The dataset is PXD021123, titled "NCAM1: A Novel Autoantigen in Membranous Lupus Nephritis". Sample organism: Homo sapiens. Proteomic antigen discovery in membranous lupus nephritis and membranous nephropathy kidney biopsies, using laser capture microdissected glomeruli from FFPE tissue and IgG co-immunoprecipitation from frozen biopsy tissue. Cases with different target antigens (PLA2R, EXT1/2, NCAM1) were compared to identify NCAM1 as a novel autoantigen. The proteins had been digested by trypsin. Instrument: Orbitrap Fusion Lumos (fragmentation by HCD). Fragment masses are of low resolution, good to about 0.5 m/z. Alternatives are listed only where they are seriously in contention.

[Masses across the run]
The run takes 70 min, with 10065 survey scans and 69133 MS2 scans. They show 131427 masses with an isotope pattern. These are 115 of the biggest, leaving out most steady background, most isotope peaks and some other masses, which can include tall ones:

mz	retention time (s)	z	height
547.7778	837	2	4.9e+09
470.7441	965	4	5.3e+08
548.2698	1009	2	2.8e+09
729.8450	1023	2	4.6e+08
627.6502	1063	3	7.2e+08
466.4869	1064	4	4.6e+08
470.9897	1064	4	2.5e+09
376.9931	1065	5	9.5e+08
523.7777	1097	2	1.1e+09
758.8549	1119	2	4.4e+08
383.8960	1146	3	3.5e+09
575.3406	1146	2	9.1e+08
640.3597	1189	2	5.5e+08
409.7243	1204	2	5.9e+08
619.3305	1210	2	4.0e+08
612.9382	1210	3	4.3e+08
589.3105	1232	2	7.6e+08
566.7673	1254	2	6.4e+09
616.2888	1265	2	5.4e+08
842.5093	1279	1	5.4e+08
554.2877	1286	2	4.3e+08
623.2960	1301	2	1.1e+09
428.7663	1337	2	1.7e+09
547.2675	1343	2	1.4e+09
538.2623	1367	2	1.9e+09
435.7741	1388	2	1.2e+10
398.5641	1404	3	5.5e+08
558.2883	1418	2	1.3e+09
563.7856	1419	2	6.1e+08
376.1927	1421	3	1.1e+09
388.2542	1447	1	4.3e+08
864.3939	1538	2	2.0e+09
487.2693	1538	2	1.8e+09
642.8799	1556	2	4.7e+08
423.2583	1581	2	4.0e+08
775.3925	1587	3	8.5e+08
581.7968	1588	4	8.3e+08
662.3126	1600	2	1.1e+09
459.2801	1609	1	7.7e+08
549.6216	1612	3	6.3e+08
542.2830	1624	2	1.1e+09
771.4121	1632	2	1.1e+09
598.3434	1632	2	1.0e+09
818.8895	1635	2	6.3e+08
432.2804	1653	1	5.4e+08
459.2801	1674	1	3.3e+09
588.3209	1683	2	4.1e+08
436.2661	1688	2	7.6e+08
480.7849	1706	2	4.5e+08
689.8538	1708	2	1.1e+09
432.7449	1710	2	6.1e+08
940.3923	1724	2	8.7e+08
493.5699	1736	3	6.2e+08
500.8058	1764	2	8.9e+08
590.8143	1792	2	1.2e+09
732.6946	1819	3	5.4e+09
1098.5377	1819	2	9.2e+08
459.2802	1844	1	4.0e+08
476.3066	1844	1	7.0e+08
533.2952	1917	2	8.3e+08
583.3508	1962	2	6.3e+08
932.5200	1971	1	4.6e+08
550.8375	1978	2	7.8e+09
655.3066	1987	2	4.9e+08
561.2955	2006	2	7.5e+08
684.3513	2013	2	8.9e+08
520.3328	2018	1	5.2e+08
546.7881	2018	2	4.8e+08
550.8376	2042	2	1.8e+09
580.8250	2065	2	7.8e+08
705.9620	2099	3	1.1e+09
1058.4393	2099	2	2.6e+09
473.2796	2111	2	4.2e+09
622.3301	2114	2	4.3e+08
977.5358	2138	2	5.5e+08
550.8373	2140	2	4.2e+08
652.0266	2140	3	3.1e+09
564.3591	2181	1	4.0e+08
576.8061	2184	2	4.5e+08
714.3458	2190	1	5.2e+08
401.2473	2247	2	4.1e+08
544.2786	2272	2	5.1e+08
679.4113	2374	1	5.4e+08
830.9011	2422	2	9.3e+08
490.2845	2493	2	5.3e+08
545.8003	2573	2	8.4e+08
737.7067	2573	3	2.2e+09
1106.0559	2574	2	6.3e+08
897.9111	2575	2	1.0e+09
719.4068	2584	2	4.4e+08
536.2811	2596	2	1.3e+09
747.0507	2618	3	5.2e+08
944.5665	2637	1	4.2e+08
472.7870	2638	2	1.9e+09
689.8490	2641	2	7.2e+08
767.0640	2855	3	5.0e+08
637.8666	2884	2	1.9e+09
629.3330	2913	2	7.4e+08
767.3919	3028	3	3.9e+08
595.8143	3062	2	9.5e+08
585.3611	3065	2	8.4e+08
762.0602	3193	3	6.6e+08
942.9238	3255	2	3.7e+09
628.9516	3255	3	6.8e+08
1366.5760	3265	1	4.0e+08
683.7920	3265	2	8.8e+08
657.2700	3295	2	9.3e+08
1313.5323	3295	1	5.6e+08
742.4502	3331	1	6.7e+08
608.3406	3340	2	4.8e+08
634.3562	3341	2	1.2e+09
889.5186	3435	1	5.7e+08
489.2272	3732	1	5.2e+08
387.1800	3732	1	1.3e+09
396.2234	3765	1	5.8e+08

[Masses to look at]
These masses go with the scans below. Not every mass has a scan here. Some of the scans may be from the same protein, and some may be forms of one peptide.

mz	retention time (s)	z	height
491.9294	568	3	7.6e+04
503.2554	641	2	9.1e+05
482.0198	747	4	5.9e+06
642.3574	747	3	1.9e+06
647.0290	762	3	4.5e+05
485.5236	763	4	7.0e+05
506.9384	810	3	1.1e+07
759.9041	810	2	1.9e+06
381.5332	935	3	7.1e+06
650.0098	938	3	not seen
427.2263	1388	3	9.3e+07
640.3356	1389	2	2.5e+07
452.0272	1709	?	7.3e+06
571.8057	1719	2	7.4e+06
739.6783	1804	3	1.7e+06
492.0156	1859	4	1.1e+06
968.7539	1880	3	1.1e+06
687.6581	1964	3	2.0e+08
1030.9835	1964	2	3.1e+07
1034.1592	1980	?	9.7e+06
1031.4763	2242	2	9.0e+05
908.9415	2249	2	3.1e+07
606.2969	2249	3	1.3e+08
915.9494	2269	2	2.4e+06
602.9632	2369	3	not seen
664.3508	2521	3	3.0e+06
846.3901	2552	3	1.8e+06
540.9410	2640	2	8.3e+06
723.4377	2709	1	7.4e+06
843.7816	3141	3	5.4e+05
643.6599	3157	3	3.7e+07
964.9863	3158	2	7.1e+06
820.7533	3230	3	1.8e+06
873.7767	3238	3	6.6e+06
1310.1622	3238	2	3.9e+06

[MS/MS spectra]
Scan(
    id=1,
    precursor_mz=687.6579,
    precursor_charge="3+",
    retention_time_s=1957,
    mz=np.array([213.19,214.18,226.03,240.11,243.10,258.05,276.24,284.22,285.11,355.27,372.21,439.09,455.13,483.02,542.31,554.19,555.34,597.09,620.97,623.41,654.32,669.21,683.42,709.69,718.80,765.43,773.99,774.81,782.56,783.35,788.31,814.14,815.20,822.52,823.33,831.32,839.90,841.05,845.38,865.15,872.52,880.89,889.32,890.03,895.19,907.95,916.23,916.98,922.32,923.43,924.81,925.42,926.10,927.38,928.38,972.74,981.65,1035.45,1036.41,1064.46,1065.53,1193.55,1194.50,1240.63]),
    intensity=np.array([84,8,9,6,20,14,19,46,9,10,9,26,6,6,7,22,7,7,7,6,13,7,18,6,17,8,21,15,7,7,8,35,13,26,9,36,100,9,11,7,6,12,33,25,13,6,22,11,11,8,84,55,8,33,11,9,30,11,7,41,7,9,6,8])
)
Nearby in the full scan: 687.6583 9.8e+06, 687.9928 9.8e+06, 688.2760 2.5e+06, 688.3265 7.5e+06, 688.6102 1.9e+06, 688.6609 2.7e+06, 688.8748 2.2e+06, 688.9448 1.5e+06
Ions assigned: 213.19 b2 | 258.05 y2-H2O | 276.24 y2 | 284.22 b3 | 355.27 a4 | 439.09 y3 | 554.19 y4 | 555.34 y4 iso1 | 654.32 y10 2+ | 683.42 y5 | 709.69 y11-H2O 2+ | 718.80 y11 2+ | 773.99 y12-H2O 2+ | 814.14 y6 | 815.20 y6 iso1 | 839.90 y13 2+ | 889.32 y14 2+ | 924.81 y15 2+ | 927.38 y7 | 928.38 y7 iso1 | 981.65 y16 2+ | 1064.46 y8 | 1065.53 y8 iso1 | 1193.55 y9 | 1194.50 y9 iso1
Best hit: VLAVNQENEHLMEDYEK (confidence 99%)
Source protein: Alpha-actinin-4 (ACTN4, O43707)

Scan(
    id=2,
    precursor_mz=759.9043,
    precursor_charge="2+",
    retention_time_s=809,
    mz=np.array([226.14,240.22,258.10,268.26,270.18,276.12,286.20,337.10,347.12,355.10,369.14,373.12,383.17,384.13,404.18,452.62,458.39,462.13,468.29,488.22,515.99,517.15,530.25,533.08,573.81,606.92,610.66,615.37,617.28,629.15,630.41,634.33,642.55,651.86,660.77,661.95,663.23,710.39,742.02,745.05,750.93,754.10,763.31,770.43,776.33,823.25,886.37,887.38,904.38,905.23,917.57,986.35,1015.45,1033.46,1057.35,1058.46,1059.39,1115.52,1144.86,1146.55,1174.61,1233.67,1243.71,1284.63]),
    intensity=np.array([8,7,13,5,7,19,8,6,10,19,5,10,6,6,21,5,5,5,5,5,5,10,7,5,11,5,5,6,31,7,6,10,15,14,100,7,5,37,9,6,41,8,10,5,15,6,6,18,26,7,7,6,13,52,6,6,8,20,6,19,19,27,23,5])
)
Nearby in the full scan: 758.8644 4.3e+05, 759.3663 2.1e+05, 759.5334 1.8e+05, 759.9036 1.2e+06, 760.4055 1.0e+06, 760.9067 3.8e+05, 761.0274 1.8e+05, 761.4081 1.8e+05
Ions assigned: 258.10 a3 or y2-H2O | 268.26 b3-H2O | 276.12 y2 | 286.20 b3 | 347.12 y3 | 355.10 b4-H2O | 373.12 b4 | 404.18 y4 | 452.62 y8 2+ | 458.39 a5 | 468.29 b5-H2O | 517.15 y9 2+ | 533.08 y5 | 573.81 y10 2+ | 615.37 b6 | 617.28 y11 2+ | 634.33 y6 | 651.86 y12-H2O 2+ | 660.77 y12 2+ | 710.39 y13 2+ | 750.93 precursor-H2O 2+ | 776.33 y7 | 886.37 y8-H2O | 887.38 y8-NH3 | 904.38 y8 | 905.23 y8 iso1 | 1015.45 y9-H2O | 1033.46 y9 | 1115.52 b10 | 1146.55 y10 | 1233.67 y11 | 1243.71 b12
Best hit: VVSSIEQK[Methyl]TEGAEK (confidence 90%)
Source protein: 14-3-3 protein zeta/delta (YWHAZ, P63104)

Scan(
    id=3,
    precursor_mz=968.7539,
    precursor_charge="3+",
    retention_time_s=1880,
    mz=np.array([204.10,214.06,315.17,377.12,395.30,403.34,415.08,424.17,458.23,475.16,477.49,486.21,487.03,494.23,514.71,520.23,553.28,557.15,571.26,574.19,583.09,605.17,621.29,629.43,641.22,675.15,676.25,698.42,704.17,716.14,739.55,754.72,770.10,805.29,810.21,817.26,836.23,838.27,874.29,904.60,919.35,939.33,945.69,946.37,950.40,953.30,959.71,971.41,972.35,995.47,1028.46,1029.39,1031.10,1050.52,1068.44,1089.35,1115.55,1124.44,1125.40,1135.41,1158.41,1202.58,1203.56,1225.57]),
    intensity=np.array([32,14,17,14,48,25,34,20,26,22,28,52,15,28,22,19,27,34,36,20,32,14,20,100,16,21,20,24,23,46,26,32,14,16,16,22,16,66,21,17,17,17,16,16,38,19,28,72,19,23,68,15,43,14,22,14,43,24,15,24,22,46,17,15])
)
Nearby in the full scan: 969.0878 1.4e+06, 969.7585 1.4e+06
Ions assigned: 204.10 y2 | 315.17 y3-NH3 or y6 2+ | 403.34 y4 | 415.08 b4 | 486.21 y10 2+ | 494.23 b5-H2O | 514.71 y11 2+ | 629.43 y6 | 675.15 b6 | 716.14 y7 | 817.26 y8 | 838.27 b7 | 874.29 y9 | 919.35 y20 2+ | 939.33 b8 | 971.41 y10 | 972.35 y10 iso1 | 1028.46 y11 | 1029.39 y11 iso1 | 1068.44 b9 | 1115.55 y12 or y23 2+ | 1202.58 y13 | 1203.56 y13 iso1
Best hit: LGEDPYYTEN[Deamidated]GGGQGYSSGPGTSPEAQGK (confidence 75%) / LGEDPYYTENGGGQ[Deamidated]GYSSGPGTSPEAQGK (confidence 5%)
The site of the modification is ambiguous.
Source protein: Hematopoietic progenitor cell antigen CD34 (CD34, P28906)

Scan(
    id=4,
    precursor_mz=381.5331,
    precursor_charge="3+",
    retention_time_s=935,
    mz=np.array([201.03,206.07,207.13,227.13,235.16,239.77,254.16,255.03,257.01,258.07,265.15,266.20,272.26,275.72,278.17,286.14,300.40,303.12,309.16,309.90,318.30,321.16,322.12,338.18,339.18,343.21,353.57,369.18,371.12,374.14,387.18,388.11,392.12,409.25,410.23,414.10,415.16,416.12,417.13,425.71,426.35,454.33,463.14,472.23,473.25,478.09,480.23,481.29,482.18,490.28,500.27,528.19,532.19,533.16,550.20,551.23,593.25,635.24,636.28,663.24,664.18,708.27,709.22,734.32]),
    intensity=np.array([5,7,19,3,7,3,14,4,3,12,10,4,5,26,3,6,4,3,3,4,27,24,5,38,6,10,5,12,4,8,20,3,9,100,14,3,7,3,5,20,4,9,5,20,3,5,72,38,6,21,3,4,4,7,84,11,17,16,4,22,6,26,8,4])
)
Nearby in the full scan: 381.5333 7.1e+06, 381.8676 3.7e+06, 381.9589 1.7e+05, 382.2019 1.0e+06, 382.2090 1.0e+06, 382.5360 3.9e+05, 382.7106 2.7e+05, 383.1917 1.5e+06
Ions assigned: 265.15 a2 | 275.72 b4 2+ | 321.16 y2-NH3 | 338.18 y2 | 392.12 y3-NH3 | 409.25 y3 | 410.23 y3 iso1 | 425.71 y7 2+ | 480.23 y4 | 490.28 y8 2+ | 532.19 b4-H2O | 550.20 b4 | 551.23 b4 iso1 | 593.25 y5 | 663.24 b5 | 664.18 b5 iso1 | 708.27 y6 | 709.22 y6 iso1 | 734.32 b6
Best hit: YEK[Methyl]DIAAYR (confidence 85%)
Source protein: High mobility group protein B1 (HMGB1, P09429) (or a close relative)

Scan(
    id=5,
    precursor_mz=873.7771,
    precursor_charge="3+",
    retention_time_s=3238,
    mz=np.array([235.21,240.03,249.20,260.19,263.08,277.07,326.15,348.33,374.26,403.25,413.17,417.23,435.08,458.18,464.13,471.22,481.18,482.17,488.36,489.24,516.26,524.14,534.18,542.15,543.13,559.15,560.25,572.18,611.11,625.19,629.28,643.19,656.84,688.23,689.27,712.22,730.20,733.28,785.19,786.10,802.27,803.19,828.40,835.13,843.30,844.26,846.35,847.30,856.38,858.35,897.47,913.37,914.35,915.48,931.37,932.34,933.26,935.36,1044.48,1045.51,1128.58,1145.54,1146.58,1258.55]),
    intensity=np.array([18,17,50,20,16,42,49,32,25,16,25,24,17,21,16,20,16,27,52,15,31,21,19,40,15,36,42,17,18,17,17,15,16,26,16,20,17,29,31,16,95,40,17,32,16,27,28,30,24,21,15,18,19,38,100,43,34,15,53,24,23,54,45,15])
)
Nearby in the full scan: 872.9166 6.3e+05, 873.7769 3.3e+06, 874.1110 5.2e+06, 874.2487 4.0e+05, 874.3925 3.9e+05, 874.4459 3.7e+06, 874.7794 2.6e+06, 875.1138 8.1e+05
Ions assigned: 249.20 a2 | 260.19 y2 | 277.07 b2 | 374.26 y3 | 417.23 b4-H2O | 435.08 b4 | 471.22 y4-NH3 | 488.36 y4 | 489.24 y4 iso1 | 534.18 b5 | 559.15 y5 | 688.23 y6 | 733.28 b7 | 802.27 y7 | 803.19 y7 iso1 | 828.40 b8-H2O | 846.35 b8 | 913.37 y8-H2O | 914.35 y8-NH3 | 931.37 y8 | 932.34 y8 iso1 | 1044.48 y9 | 1045.51 y9 iso1 | 1145.54 y10 | 1146.58 y10 iso1 | 1258.55 b12
Best hit: IYASVAQLSPLDSETLENEANNIK (confidence 99%)
Source protein: Laminin subunit gamma-1 (LAMC1, P11047)

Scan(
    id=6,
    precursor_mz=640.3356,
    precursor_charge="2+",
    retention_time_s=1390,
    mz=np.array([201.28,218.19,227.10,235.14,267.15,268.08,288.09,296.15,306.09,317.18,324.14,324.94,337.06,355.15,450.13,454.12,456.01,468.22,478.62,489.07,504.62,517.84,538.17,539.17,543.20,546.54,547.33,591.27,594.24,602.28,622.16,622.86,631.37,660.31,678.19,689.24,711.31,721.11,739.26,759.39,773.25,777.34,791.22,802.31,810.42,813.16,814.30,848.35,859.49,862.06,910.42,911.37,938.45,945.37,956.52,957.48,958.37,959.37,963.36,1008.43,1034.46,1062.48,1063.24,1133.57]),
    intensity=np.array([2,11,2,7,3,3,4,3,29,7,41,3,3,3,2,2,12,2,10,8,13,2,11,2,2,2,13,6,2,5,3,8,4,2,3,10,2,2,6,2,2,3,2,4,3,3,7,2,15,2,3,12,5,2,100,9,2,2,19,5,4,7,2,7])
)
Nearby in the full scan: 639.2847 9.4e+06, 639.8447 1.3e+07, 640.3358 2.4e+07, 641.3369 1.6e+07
Ions assigned: 218.19 y2 | 296.15 a3 | 306.09 b3-H2O | 317.18 y3 | 324.14 b3 | 450.13 a5 | 478.62 y10 2+ | 489.07 y5 | 547.33 y11 2+ | 591.27 b6 | 602.28 y6 | 631.37 precursor-H2O 2+ | 660.31 b7-H2O | 678.19 b7 | 689.24 y7 | 848.35 b9 | 859.49 y9 | 938.45 y10-H2O | 945.37 b10-H2O | 956.52 y10 | 957.48 y10 iso1 | 963.36 b10 | 1034.46 a11 | 1062.48 b11 | 1133.57 b12
Best hit: GEHPGLSIGDVAK (confidence 99%)
Source protein: High mobility group protein B1 (HMGB1, P09429) (or a close relative)

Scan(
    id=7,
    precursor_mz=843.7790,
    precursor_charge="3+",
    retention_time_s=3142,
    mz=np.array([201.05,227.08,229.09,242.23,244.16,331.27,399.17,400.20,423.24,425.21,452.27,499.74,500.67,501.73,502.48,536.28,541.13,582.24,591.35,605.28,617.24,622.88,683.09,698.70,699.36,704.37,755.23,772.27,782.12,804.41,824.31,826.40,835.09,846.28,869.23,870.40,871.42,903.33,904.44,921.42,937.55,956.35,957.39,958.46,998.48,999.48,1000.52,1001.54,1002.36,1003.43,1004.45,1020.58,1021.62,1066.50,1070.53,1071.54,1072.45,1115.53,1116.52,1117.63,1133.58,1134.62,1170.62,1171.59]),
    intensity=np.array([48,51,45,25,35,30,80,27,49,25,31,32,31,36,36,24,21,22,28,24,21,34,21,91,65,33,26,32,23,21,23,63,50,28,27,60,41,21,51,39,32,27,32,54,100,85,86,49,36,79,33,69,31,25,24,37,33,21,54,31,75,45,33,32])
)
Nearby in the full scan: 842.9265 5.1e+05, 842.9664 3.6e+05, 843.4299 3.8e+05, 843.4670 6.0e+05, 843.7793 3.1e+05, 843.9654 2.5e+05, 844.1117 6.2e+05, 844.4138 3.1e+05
Ions assigned: 201.05 b2 | 242.23 y2-H2O | 244.16 a3 | 331.27 y3 | 605.28 b6-H2O | 699.36 y13 2+ | 755.23 y14 2+ | 903.33 b9-H2O | 921.42 b9 | 998.48 y9 | 1020.58 b10 | 1021.62 b10 iso1 | 1115.53 b11-H2O | 1133.58 b11 | 1134.62 b11 iso1 | 1170.62 y11
Best hit: Q[Deamidated]AAVDHINAVIPEGDPENTLLALK (confidence 80%) / QAAVDHIN[Deamidated]AVIPEGDPENTLLALK (confidence 5%)
The site of the modification is ambiguous.
Source protein: Ras GTPase-activating-like protein IQGAP2 (IQGAP2, Q13576)

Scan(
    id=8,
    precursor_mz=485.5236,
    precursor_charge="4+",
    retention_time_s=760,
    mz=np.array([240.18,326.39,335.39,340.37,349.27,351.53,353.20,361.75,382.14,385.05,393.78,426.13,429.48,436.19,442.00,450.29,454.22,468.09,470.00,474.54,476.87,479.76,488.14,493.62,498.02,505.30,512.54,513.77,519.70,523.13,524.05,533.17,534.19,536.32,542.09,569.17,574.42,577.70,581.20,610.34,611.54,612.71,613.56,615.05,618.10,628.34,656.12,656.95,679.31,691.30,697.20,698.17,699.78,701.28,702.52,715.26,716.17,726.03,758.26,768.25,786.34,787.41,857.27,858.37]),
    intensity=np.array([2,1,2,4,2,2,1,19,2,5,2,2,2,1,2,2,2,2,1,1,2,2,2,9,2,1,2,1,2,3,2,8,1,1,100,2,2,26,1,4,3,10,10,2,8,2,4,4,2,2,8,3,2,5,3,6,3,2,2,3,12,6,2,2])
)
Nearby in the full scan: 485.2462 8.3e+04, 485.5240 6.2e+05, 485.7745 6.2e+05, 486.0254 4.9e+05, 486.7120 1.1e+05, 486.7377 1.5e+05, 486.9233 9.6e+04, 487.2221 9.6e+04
Ions assigned: 240.18 b2 | 361.75 y9 3+ | 454.22 b4 | 493.62 y8 2+ | 542.09 y9 2+ or b11 2+ | 577.70 y10 2+ | 610.34 b6-H2O | 612.71 y11 2+ | 699.78 y13 2+ | 701.28 y6 | 715.26 b7 | 716.17 b7 iso1 | 786.34 b8 | 787.41 b8 iso1
Best hit: K[Methyl]PLTSSSAAPQRPISTQR (confidence 85%)
Source protein: Microtubule-associated protein RP/EB family member 1 (MAPRE1, Q15691)

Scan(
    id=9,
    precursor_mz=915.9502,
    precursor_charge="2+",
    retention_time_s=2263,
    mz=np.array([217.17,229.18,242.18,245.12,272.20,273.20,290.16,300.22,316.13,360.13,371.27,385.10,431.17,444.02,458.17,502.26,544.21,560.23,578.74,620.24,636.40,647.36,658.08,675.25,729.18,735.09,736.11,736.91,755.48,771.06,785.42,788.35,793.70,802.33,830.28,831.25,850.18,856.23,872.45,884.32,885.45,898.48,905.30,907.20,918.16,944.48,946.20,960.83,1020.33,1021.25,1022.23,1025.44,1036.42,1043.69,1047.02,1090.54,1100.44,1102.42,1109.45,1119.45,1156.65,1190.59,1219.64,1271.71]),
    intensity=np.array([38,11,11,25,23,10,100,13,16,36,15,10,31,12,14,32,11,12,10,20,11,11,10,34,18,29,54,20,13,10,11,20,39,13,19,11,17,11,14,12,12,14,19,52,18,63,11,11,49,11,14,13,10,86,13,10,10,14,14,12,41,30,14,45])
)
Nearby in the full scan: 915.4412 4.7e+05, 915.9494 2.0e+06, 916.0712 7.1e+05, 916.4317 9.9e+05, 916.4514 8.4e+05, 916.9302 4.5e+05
Ions assigned: 217.17 a2 | 245.12 b2 | 290.16 y2 | 360.13 b3 | 431.17 b4 | 502.26 y4 | 560.23 b5 | 636.40 y11 2+ | 675.25 b6 | 788.35 b7 | 793.70 y14 2+ | 830.28 y7 | 831.25 y7 iso1 | 907.20 precursor-H2O 2+ | 944.48 y8 | 1043.69 y9 | 1102.42 b10 | 1156.65 y10 | 1271.71 y11
Best hit: MLDAEDIVNTARPDE[Methyl]K (confidence 60%) / MLDAEDIVNTARPDEK[Methyl] (confidence 30%)
The site of the modification is ambiguous.
Source protein: Alpha-actinin-4 (ACTN4, O43707)

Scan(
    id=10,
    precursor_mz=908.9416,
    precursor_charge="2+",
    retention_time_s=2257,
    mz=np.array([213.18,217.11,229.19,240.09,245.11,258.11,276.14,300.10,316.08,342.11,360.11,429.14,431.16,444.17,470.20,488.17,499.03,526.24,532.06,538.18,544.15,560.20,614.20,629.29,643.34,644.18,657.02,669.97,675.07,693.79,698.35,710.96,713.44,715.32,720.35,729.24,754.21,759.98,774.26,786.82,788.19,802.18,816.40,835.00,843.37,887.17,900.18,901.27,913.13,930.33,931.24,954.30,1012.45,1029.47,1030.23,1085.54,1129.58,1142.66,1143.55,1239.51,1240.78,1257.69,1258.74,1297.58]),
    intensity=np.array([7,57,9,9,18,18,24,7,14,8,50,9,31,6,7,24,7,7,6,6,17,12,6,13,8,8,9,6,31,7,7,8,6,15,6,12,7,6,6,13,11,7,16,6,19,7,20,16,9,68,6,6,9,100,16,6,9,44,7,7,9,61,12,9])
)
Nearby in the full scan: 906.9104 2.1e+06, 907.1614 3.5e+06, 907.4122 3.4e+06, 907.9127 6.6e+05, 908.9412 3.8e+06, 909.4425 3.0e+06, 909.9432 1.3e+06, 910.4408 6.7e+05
Ions assigned: 217.11 a2 | 245.11 b2 | 258.11 y2-H2O | 276.14 y2 | 342.11 b3-H2O | 360.11 b3 | 431.16 b4 | 470.20 y4-H2O | 488.17 y4 | 560.20 b5 | 629.29 y11 2+ | 675.07 b6 | 693.79 y12 2+ | 698.35 y6-NH3 | 715.32 y6 | 720.35 y13-H2O 2+ | 729.24 y13 2+ | 786.82 y14 2+ | 788.19 b7 | 816.40 y7 | 843.37 y15 2+ | 900.18 precursor-H2O 2+ | 930.33 y8 | 931.24 y8 iso1 | 1012.45 y9-NH3 | 1029.47 y9 | 1085.54 b10-NH3 | 1142.66 y10 | 1143.55 y10 iso1 | 1239.51 y11-H2O | 1257.69 y11 | 1258.74 y11 iso1
Best hit: MLDAEDIVNTARPDEK (confidence 99%)
Source protein: Alpha-actinin-4 (ACTN4, O43707)

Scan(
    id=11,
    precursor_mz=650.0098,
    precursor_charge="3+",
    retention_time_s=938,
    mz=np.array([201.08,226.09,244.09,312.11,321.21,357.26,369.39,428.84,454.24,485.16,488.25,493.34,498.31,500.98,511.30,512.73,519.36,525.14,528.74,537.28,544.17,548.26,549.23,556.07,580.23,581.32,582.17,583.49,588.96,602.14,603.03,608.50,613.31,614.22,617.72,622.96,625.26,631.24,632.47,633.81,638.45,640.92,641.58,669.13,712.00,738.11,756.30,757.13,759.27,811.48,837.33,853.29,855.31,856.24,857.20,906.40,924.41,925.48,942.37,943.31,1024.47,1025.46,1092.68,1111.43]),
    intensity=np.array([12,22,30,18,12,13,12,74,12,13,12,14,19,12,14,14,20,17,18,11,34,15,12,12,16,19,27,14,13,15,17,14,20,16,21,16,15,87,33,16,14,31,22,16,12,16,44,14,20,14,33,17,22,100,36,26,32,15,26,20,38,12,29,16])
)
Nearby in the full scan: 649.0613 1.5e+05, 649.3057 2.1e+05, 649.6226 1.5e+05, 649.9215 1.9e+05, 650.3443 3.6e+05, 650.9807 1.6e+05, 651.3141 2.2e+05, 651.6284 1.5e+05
Ions assigned: 321.21 b6 2+ | 428.84 y7 2+ | 511.30 b10 2+ | 512.73 y9 2+ | 544.17 b5 | 556.07 y10 2+ | 613.31 a6 or y5-H2O | 631.24 y5 | 759.27 y6 | 837.33 b8 | 856.24 y7 | 857.20 y7 iso1 | 924.41 b9 | 925.48 b9 iso1 | 1024.47 y9 | 1025.46 y9 iso1 | 1092.68 b11 | 1111.43 y10
Best hit: AK[Methyl]TQTPPVSPAPQPTEER (confidence 85%)
Source protein: Src substrate cortactin (CTTN, Q14247)

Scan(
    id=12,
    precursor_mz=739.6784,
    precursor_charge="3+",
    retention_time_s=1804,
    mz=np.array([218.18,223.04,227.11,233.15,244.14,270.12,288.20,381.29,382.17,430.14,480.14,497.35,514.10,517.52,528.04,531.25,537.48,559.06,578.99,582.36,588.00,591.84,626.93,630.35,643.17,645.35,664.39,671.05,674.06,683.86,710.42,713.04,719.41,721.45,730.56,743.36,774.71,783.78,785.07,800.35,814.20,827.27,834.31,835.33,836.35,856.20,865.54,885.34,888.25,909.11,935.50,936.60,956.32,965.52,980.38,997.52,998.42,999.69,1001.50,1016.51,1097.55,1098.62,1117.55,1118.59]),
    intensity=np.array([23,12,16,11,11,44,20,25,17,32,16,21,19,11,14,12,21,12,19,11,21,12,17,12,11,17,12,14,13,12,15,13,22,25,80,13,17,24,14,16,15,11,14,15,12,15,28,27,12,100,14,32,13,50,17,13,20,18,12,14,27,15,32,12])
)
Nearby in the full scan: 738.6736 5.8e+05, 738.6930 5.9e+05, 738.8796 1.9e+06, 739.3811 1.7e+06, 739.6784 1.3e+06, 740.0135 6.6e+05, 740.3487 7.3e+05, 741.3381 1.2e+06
Ions assigned: 270.12 b3-H2O | 288.20 b3 | 430.14 y4 | 480.14 y12 3+ | 719.41 y12 2+ | 783.78 y13 2+ | 800.35 y7 | 865.54 y14 2+ | 909.11 y15 2+ | 965.52 y16 2+ | 1117.55 y10 | 1118.59 y10 iso1
Best hit: STVISYEC[Carbamidomethyl]C[Carbamidomethyl]PGYEK[Methyl]VPGEK (confidence 75%) / STVISYEC[Carbamidomethyl]C[Carbamidomethyl]PGYE[Methyl]KVPGEK (confidence 10%)
The site of the modification is ambiguous.
Source protein: Transforming growth factor-beta-induced protein ig-h3 (TGFBI, Q15582)

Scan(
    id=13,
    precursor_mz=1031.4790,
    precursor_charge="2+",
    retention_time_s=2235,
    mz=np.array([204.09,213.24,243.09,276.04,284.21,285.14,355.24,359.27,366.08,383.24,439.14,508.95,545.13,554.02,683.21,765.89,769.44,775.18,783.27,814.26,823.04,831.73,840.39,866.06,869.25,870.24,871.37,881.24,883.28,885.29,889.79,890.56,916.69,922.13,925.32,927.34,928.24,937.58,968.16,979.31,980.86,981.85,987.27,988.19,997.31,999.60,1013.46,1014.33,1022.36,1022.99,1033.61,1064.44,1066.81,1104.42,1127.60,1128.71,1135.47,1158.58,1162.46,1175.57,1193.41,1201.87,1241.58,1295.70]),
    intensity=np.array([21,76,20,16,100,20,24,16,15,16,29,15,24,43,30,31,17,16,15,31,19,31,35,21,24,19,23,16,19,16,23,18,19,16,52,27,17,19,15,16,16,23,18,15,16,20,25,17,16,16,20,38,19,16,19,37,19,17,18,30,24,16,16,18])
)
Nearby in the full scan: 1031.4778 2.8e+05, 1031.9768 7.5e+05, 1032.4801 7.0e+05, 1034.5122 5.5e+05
Against scan 1, this peptide measures about 0.99 Da heavier. Recurring here: that scan's y5, y6, y7, y8, y9, y13 2+, y14 2+ and y16 2+.
Ions assigned: 213.24 b2 | 276.04 y2 | 284.21 b3 | 355.24 a4 | 383.24 b4 | 439.14 y3 | 554.02 y4 | 683.21 y5 | 783.27 y12 2+ | 814.26 y6 | 840.39 y13 2+ | 869.25 b8 | 889.79 y14 2+ | 925.32 y15 2+ | 927.34 y7 | 928.24 y7 iso1 | 981.85 y16 2+ | 1022.36 precursor-H2O 2+ | 1064.44 y8 | 1135.47 b10 | 1193.41 y9
Best hit: VLAVNQEN[Deamidated]EHLMEDYEK (confidence 70%) / VLAVN[Deamidated]QENEHLMEDYEK (confidence 15%) / VLAVNQ[Deamidated]ENEHLMEDYEK (confidence 10%)
The site of the modification is ambiguous.
Source protein: Alpha-actinin-4 (ACTN4, O43707)

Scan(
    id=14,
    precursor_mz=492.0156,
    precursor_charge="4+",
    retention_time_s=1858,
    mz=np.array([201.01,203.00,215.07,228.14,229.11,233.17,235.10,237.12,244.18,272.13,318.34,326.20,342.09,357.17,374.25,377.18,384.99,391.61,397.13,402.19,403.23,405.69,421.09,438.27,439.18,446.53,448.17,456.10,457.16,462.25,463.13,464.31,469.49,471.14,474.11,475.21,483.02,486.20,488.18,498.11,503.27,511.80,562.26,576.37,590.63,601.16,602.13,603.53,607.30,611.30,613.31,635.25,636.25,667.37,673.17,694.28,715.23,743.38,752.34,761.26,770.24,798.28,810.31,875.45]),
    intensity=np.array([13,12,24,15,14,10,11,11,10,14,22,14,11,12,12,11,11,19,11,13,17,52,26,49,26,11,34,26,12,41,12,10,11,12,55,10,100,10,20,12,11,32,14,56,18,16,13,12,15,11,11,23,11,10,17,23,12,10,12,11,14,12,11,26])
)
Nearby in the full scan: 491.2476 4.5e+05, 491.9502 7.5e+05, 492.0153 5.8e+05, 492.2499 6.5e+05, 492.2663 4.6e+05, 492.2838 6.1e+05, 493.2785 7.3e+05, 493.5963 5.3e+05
Ions assigned: none made
Best hit: not identified

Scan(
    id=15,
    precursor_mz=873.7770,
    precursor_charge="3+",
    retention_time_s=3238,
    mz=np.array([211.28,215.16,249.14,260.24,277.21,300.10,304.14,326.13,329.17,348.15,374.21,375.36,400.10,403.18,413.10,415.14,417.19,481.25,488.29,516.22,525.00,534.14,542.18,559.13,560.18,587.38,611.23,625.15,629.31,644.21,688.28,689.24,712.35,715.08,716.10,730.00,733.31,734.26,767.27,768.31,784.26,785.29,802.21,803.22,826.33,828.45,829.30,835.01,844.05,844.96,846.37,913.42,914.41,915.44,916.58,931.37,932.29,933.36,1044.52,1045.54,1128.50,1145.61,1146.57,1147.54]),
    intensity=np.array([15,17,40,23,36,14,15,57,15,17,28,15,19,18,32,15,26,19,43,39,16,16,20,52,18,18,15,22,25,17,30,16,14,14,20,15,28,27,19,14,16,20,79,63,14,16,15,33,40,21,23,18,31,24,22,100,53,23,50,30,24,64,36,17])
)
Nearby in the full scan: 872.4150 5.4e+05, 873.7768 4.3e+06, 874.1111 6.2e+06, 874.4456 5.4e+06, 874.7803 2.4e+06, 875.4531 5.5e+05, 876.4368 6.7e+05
The same precursor as scan 5 and at about the same time. Shared peaks include scan 5's y3, y4, y5, y6, y7, y8, y9 and y10.
Ions assigned: 249.14 a2 | 260.24 y2 | 277.21 b2 | 348.15 b3 | 374.21 y3 | 417.19 b4-H2O | 488.29 y4 | 516.22 b5-H2O | 534.14 b5 | 559.13 y5 | 560.18 y5 iso1 | 688.28 y6 | 689.24 y6 iso1 | 733.31 b7 | 785.29 y7-NH3 | 802.21 y7 | 828.45 b8-H2O | 844.05 y15 2+ | 846.37 b8 | 913.42 y8-H2O | 914.41 y8-NH3 | 931.37 y8 | 932.29 y8 iso1 | 1044.52 y9 | 1045.54 y9 iso1 | 1128.50 y10-NH3 | 1145.61 y10 | 1146.57 y10 iso1
Best hit: IYASVAQLSPLDSETLENEANNIK (confidence 99%)
Source protein: Laminin subunit gamma-1 (LAMC1, P11047)

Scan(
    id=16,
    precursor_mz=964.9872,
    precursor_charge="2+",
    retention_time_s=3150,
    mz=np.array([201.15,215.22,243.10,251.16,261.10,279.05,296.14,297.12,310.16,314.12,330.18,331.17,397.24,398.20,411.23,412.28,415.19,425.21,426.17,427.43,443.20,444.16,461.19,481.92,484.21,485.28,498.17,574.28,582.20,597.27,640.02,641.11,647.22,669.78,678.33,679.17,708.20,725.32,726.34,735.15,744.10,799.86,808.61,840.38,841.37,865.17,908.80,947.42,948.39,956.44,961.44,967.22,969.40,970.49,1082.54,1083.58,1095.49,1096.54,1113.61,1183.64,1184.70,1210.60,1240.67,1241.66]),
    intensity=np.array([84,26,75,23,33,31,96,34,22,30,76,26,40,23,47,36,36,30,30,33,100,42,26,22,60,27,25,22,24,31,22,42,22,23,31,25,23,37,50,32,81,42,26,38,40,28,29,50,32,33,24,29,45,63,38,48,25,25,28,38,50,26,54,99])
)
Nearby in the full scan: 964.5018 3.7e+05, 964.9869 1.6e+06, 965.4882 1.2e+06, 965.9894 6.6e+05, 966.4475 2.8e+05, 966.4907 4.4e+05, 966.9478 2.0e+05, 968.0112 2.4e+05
Ions assigned: 201.15 b2 | 296.14 b3-H2O | 314.12 b3 | 397.24 y3 | 415.19 a4 | 425.21 b4-H2O | 443.20 b4 | 484.21 y4 | 574.28 b5 | 597.27 y5 | 678.33 y12 2+ | 725.32 y6 | 744.10 y13 2+ | 808.61 y14 2+ | 840.38 y7 | 865.17 y15 2+ | 969.40 y8 | 1082.54 y9 | 1183.64 y10 | 1240.67 y11
Best hit: ISIEMN[Deamidated]GTLEDQLSHLK (confidence 90%) / ISIEMNGTLEDQ[Deamidated]LSHLK (confidence 10%)
The site of the modification is ambiguous.
Source protein: Alpha-actinin-4 (ACTN4, O43707)

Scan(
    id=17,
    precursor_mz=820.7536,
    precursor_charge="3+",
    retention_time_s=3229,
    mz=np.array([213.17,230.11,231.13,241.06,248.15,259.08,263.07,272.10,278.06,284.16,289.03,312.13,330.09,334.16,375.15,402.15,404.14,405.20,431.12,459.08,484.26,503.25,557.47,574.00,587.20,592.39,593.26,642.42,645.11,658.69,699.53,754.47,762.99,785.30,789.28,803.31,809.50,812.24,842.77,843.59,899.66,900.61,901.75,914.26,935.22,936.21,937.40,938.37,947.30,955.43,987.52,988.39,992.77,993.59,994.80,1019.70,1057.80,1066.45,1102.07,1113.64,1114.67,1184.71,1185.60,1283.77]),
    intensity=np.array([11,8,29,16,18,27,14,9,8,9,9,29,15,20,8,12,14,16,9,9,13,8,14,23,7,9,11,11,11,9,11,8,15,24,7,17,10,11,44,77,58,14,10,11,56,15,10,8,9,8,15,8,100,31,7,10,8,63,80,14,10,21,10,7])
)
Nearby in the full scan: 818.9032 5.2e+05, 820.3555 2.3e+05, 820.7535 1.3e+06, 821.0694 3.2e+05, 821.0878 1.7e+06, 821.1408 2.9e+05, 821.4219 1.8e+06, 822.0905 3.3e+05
Ions assigned: 230.11 y2-H2O | 231.13 a2 or y2-NH3 | 241.06 b2-H2O | 248.15 y2 | 259.08 b2 | 312.13 b3-H2O | 330.09 b3 | 404.14 y4 | 459.08 b4-H2O | 503.25 y5 | 557.47 y11 2+ | 592.39 b5 | 593.26 y12 2+ | 642.42 y13 2+ | 762.99 y15 2+ | 785.30 y8 | 842.77 y16 2+ | 899.66 y17 2+ | 935.22 y18 2+ | 992.77 y19 2+ | 1057.80 b20 2+ or y20-NH3 2+ | 1066.45 y20 2+ | 1102.07 y21 2+ | 1113.64 y11 | 1114.67 y11 iso1 | 1184.71 y12 | 1185.60 y12 iso1 | 1283.77 y13
Best hit: EEAFDAIC[Carbamidomethyl]QLVAGK[Methyl]EPANVGVTK (confidence 80%) / EEAFDAIC[Carbamidomethyl]QLVAGKE[Methyl]PANVGVTK (confidence 5%)
The site of the modification is ambiguous.
Source protein: Tubulin polymerization-promoting protein family member 3 (TPPP3, Q9BW30)

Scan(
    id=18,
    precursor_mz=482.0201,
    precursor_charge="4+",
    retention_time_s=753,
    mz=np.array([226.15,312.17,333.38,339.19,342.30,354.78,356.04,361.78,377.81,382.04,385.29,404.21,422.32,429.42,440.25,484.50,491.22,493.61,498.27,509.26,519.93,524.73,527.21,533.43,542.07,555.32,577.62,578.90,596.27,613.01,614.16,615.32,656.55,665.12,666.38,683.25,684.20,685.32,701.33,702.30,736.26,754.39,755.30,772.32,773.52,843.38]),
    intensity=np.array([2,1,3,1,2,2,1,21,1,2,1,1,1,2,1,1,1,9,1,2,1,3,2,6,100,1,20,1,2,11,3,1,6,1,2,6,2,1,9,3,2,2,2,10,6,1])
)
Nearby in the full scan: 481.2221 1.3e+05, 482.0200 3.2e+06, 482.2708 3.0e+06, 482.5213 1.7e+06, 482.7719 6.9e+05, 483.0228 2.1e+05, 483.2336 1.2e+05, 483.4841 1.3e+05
Relative to scan 8, the neutral mass is about 14.01 Da lighter. Recurring here: that scan's y8 2+, y9 3+ and y10 2+. Shifted by that mass: scan 8's b8 to 772.32.
Ions assigned: 361.78 y9 3+ | 493.61 y8 2+ | 542.07 y9 2+ | 577.62 y10 2+ | 596.27 b6-H2O | 613.01 y11 2+ or b12 2+ | 656.55 y12 2+ | 701.33 y6 or b7 | 754.39 b8-H2O | 772.32 b8 | 773.52 b8 iso1
Best hit: KPLTSSSAAPQRPISTQR (confidence 99%)
Source protein: Microtubule-associated protein RP/EB family member 1 (MAPRE1, Q15691)

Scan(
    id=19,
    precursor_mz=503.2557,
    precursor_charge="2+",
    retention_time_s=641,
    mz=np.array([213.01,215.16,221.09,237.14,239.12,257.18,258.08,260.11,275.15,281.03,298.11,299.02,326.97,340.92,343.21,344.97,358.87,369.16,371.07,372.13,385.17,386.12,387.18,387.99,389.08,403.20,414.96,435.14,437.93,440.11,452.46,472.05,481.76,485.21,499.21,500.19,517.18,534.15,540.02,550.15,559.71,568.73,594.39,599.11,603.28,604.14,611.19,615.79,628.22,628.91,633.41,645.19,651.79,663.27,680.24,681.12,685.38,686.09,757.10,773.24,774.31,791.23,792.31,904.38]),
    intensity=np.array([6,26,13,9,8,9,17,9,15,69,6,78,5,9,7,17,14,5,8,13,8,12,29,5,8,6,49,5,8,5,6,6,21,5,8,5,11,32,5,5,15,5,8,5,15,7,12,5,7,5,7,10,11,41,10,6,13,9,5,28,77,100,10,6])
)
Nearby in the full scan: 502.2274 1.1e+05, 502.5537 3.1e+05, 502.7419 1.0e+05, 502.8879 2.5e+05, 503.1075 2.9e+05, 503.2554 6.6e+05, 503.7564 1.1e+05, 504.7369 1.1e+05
Ions assigned: 215.16 b2 | 257.18 y2-H2O | 258.08 y2-NH3 | 275.15 y2 | 343.21 b3 | 385.17 y3-H2O | 386.12 y3-NH3 | 403.20 y3 | 517.18 y4-NH3 | 534.15 y4 | 603.28 b5 | 604.14 b5 iso1 | 663.27 y5 | 774.31 y6-NH3 | 791.23 y6 | 792.31 y6 iso1 | 904.38 y7
Best hit: TIQEMQQK (confidence 99%)
Source protein: Alpha-actinin-4 (ACTN4, O43707)

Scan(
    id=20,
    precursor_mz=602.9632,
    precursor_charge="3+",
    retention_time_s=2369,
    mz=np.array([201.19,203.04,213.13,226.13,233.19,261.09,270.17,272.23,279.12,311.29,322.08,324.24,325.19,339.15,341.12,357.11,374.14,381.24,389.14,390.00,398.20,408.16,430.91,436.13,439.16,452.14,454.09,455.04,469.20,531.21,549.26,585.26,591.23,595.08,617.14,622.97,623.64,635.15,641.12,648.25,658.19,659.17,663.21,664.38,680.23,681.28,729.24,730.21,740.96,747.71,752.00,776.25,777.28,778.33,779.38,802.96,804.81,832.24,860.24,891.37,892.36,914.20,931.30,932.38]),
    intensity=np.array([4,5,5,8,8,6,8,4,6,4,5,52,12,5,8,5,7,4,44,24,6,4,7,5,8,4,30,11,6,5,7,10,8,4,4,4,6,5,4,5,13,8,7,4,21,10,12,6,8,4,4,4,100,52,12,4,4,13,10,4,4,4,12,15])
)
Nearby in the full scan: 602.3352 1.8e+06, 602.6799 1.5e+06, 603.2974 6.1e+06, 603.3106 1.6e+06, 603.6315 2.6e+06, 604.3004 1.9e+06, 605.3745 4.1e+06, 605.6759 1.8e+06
Ions assigned: none made
Best hit: no confident match

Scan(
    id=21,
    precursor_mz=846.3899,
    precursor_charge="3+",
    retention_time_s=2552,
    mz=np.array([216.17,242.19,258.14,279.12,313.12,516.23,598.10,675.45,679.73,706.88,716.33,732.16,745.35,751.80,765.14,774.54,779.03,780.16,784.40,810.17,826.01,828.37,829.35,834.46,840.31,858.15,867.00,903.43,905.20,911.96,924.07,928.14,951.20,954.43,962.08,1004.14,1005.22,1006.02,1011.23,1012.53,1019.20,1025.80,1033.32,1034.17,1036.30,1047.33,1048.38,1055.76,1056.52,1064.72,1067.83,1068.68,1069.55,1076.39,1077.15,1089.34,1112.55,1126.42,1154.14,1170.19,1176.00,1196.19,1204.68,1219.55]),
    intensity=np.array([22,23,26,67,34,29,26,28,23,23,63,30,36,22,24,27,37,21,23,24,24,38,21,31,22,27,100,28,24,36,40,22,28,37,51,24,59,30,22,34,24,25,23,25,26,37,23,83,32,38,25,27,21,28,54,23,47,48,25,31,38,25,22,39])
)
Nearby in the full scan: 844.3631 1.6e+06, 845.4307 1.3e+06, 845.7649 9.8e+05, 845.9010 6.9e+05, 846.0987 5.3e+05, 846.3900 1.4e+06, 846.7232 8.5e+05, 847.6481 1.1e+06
Ions assigned: 242.19 y5 2+ | 258.14 a5 | 828.37 b22 2+ | 840.31 precursor-H2O 3+ | 928.14 b25 2+ | 1033.32 y25 2+ | 1055.76 b28 2+ | 1068.68 y26 2+ | 1126.42 y27 2+
Best hit: GGGGGDAGGSGDAGGAGGRAGRAGAQAGGGHR picked at isotope +1 (confidence 70%)
Source protein: Transcriptional repressor scratch 2 (SCRT2, Q9NQ03), if the peptide is right

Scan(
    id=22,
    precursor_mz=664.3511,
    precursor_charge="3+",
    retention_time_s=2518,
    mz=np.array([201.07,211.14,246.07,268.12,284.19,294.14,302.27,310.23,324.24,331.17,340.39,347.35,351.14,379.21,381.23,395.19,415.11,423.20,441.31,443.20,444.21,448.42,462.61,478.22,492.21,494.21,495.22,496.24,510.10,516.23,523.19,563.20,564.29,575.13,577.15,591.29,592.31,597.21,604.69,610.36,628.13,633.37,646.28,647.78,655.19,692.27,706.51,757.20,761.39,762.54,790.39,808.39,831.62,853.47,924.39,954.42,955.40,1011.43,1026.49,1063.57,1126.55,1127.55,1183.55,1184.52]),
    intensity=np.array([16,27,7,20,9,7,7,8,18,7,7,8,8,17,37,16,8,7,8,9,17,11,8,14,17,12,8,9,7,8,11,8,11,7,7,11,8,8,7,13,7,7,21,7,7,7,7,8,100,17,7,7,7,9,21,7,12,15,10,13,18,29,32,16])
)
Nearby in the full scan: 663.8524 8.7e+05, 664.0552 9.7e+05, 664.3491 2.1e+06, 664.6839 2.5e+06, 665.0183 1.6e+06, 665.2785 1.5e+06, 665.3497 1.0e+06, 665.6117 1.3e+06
Ions assigned: 246.07 y2 | 268.12 b3-H2O | 347.35 y3 | 381.23 y7 2+ | 478.22 b5-H2O | 496.24 b5 | 591.29 b6-H2O | 646.28 y6-H2O | 692.27 y13 2+ | 761.39 y7 | 762.54 y7 iso1 | 790.39 b8-H2O | 808.39 b8 | 853.47 y16 2+ | 924.39 y8 | 1011.43 y9 | 1126.55 y10 | 1183.55 y11 | 1184.52 y11 iso1
Best hit: VSVPLIAQGN[Deamidated]SYPSETTVK (confidence 95%)
Source protein: Laminin subunit gamma-1 (LAMC1, P11047)

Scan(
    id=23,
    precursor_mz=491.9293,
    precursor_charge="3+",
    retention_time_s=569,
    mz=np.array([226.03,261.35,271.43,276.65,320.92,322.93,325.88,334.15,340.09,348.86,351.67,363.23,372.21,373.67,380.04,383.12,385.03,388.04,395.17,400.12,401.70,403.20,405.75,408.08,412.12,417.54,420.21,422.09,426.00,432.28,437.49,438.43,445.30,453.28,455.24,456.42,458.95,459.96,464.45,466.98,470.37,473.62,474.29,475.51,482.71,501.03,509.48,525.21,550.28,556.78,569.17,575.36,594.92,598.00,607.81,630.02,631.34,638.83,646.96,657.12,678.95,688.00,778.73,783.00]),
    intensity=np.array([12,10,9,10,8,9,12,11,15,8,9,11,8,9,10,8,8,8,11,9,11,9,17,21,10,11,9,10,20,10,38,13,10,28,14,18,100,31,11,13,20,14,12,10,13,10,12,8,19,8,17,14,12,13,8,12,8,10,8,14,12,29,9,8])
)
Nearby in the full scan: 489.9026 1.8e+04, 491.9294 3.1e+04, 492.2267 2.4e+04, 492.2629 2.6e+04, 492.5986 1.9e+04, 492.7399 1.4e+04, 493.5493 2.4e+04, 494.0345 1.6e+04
Ions assigned: 385.03 y3-H2O | 403.20 y3 | 453.28 b4 | 458.95 y11 3+ | 550.28 y4 | 575.36 y9 2+ | 688.00 y11 2+
Best hit: VPQKTIQEM[Oxidation]QQK (confidence 99%)
Source protein: Alpha-actinin-4 (ACTN4, O43707)

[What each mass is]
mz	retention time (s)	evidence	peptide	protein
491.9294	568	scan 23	VPQKTIQEM[Oxidation]QQK	ACTN4
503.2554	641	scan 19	TIQEMQQK	ACTN4
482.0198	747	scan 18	KPLTSSSAAPQRPISTQR	MAPRE1
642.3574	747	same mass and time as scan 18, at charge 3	KPLTSSSAAPQRPISTQR	MAPRE1
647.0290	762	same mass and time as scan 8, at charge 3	K[Methyl]PLTSSSAAPQRPISTQR	MAPRE1
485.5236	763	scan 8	K[Methyl]PLTSSSAAPQRPISTQR	MAPRE1
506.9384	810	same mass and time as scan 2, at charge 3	VVSSIEQK[Methyl]TEGAEK	YWHAZ
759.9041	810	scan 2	VVSSIEQK[Methyl]TEGAEK	YWHAZ
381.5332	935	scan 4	YEK[Methyl]DIAAYR	HMGB1 (or a close relative)
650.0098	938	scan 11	AK[Methyl]TQTPPVSPAPQPTEER	CTTN
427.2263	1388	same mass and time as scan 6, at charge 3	GEHPGLSIGDVAK	HMGB1 (or a close relative)
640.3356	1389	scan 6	GEHPGLSIGDVAK	HMGB1 (or a close relative)
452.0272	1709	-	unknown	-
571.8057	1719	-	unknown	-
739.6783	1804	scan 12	STVISYEC[Carbamidomethyl]C[Carbamidomethyl]PGYEK[Methyl]VPGEK (site uncertain)	TGFBI
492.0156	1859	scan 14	unknown	-
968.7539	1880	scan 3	LGEDPYYTEN[Deamidated]GGGQGYSSGPGTSPEAQGK (site uncertain)	CD34
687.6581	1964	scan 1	VLAVNQENEHLMEDYEK	ACTN4
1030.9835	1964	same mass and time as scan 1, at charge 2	VLAVNQENEHLMEDYEK	ACTN4
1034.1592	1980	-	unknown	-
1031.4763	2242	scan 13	VLAVNQEN[Deamidated]EHLMEDYEK (site uncertain)	ACTN4
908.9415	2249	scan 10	MLDAEDIVNTARPDEK	ACTN4
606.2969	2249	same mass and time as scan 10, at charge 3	MLDAEDIVNTARPDEK	ACTN4
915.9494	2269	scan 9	MLDAEDIVNTARPDE[Methyl]K (site uncertain)	ACTN4
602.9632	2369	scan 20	unknown	-
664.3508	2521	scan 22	VSVPLIAQGN[Deamidated]SYPSETTVK	LAMC1
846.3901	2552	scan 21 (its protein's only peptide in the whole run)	GGGGGDAGGSGDAGGAGGRAGRAGAQAGGGHR picked at isotope +1 (uncertain)	SCRT2, if the peptide is right (rests on one peptide)
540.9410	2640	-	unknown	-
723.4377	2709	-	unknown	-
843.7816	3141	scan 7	Q[Deamidated]AAVDHINAVIPEGDPENTLLALK (site uncertain)	IQGAP2
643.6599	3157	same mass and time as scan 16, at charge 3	ISIEMN[Deamidated]GTLEDQLSHLK (site uncertain)	ACTN4
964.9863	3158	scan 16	ISIEMN[Deamidated]GTLEDQLSHLK (site uncertain)	ACTN4
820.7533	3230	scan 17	EEAFDAIC[Carbamidomethyl]QLVAGK[Methyl]EPANVGVTK (site uncertain)	TPPP3
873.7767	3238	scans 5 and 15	IYASVAQLSPLDSETLENEANNIK	LAMC1
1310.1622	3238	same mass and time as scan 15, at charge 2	IYASVAQLSPLDSETLENEANNIK	LAMC1

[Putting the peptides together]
- Scans 1, 9, 10, 13, 16, 19 and 23: 5 peptides of Alpha-actinin-4 (ACTN4, O43707). These scans cover residues 240-255, 284-300, 320-331 and 675-691 of its 911 residues.
- Scans 4 and 6: 2 peptides of High mobility group protein B1 (HMGB1, P09429). These scans cover residues 115-127 and 155-163 of its 215 residues. Each could also come from a close relative.
- Scans 5, 15 and 22: 2 peptides of Laminin subunit gamma-1 (LAMC1, P11047). These scans cover residues 604-622 and 1267-1290 of its 1609 residues.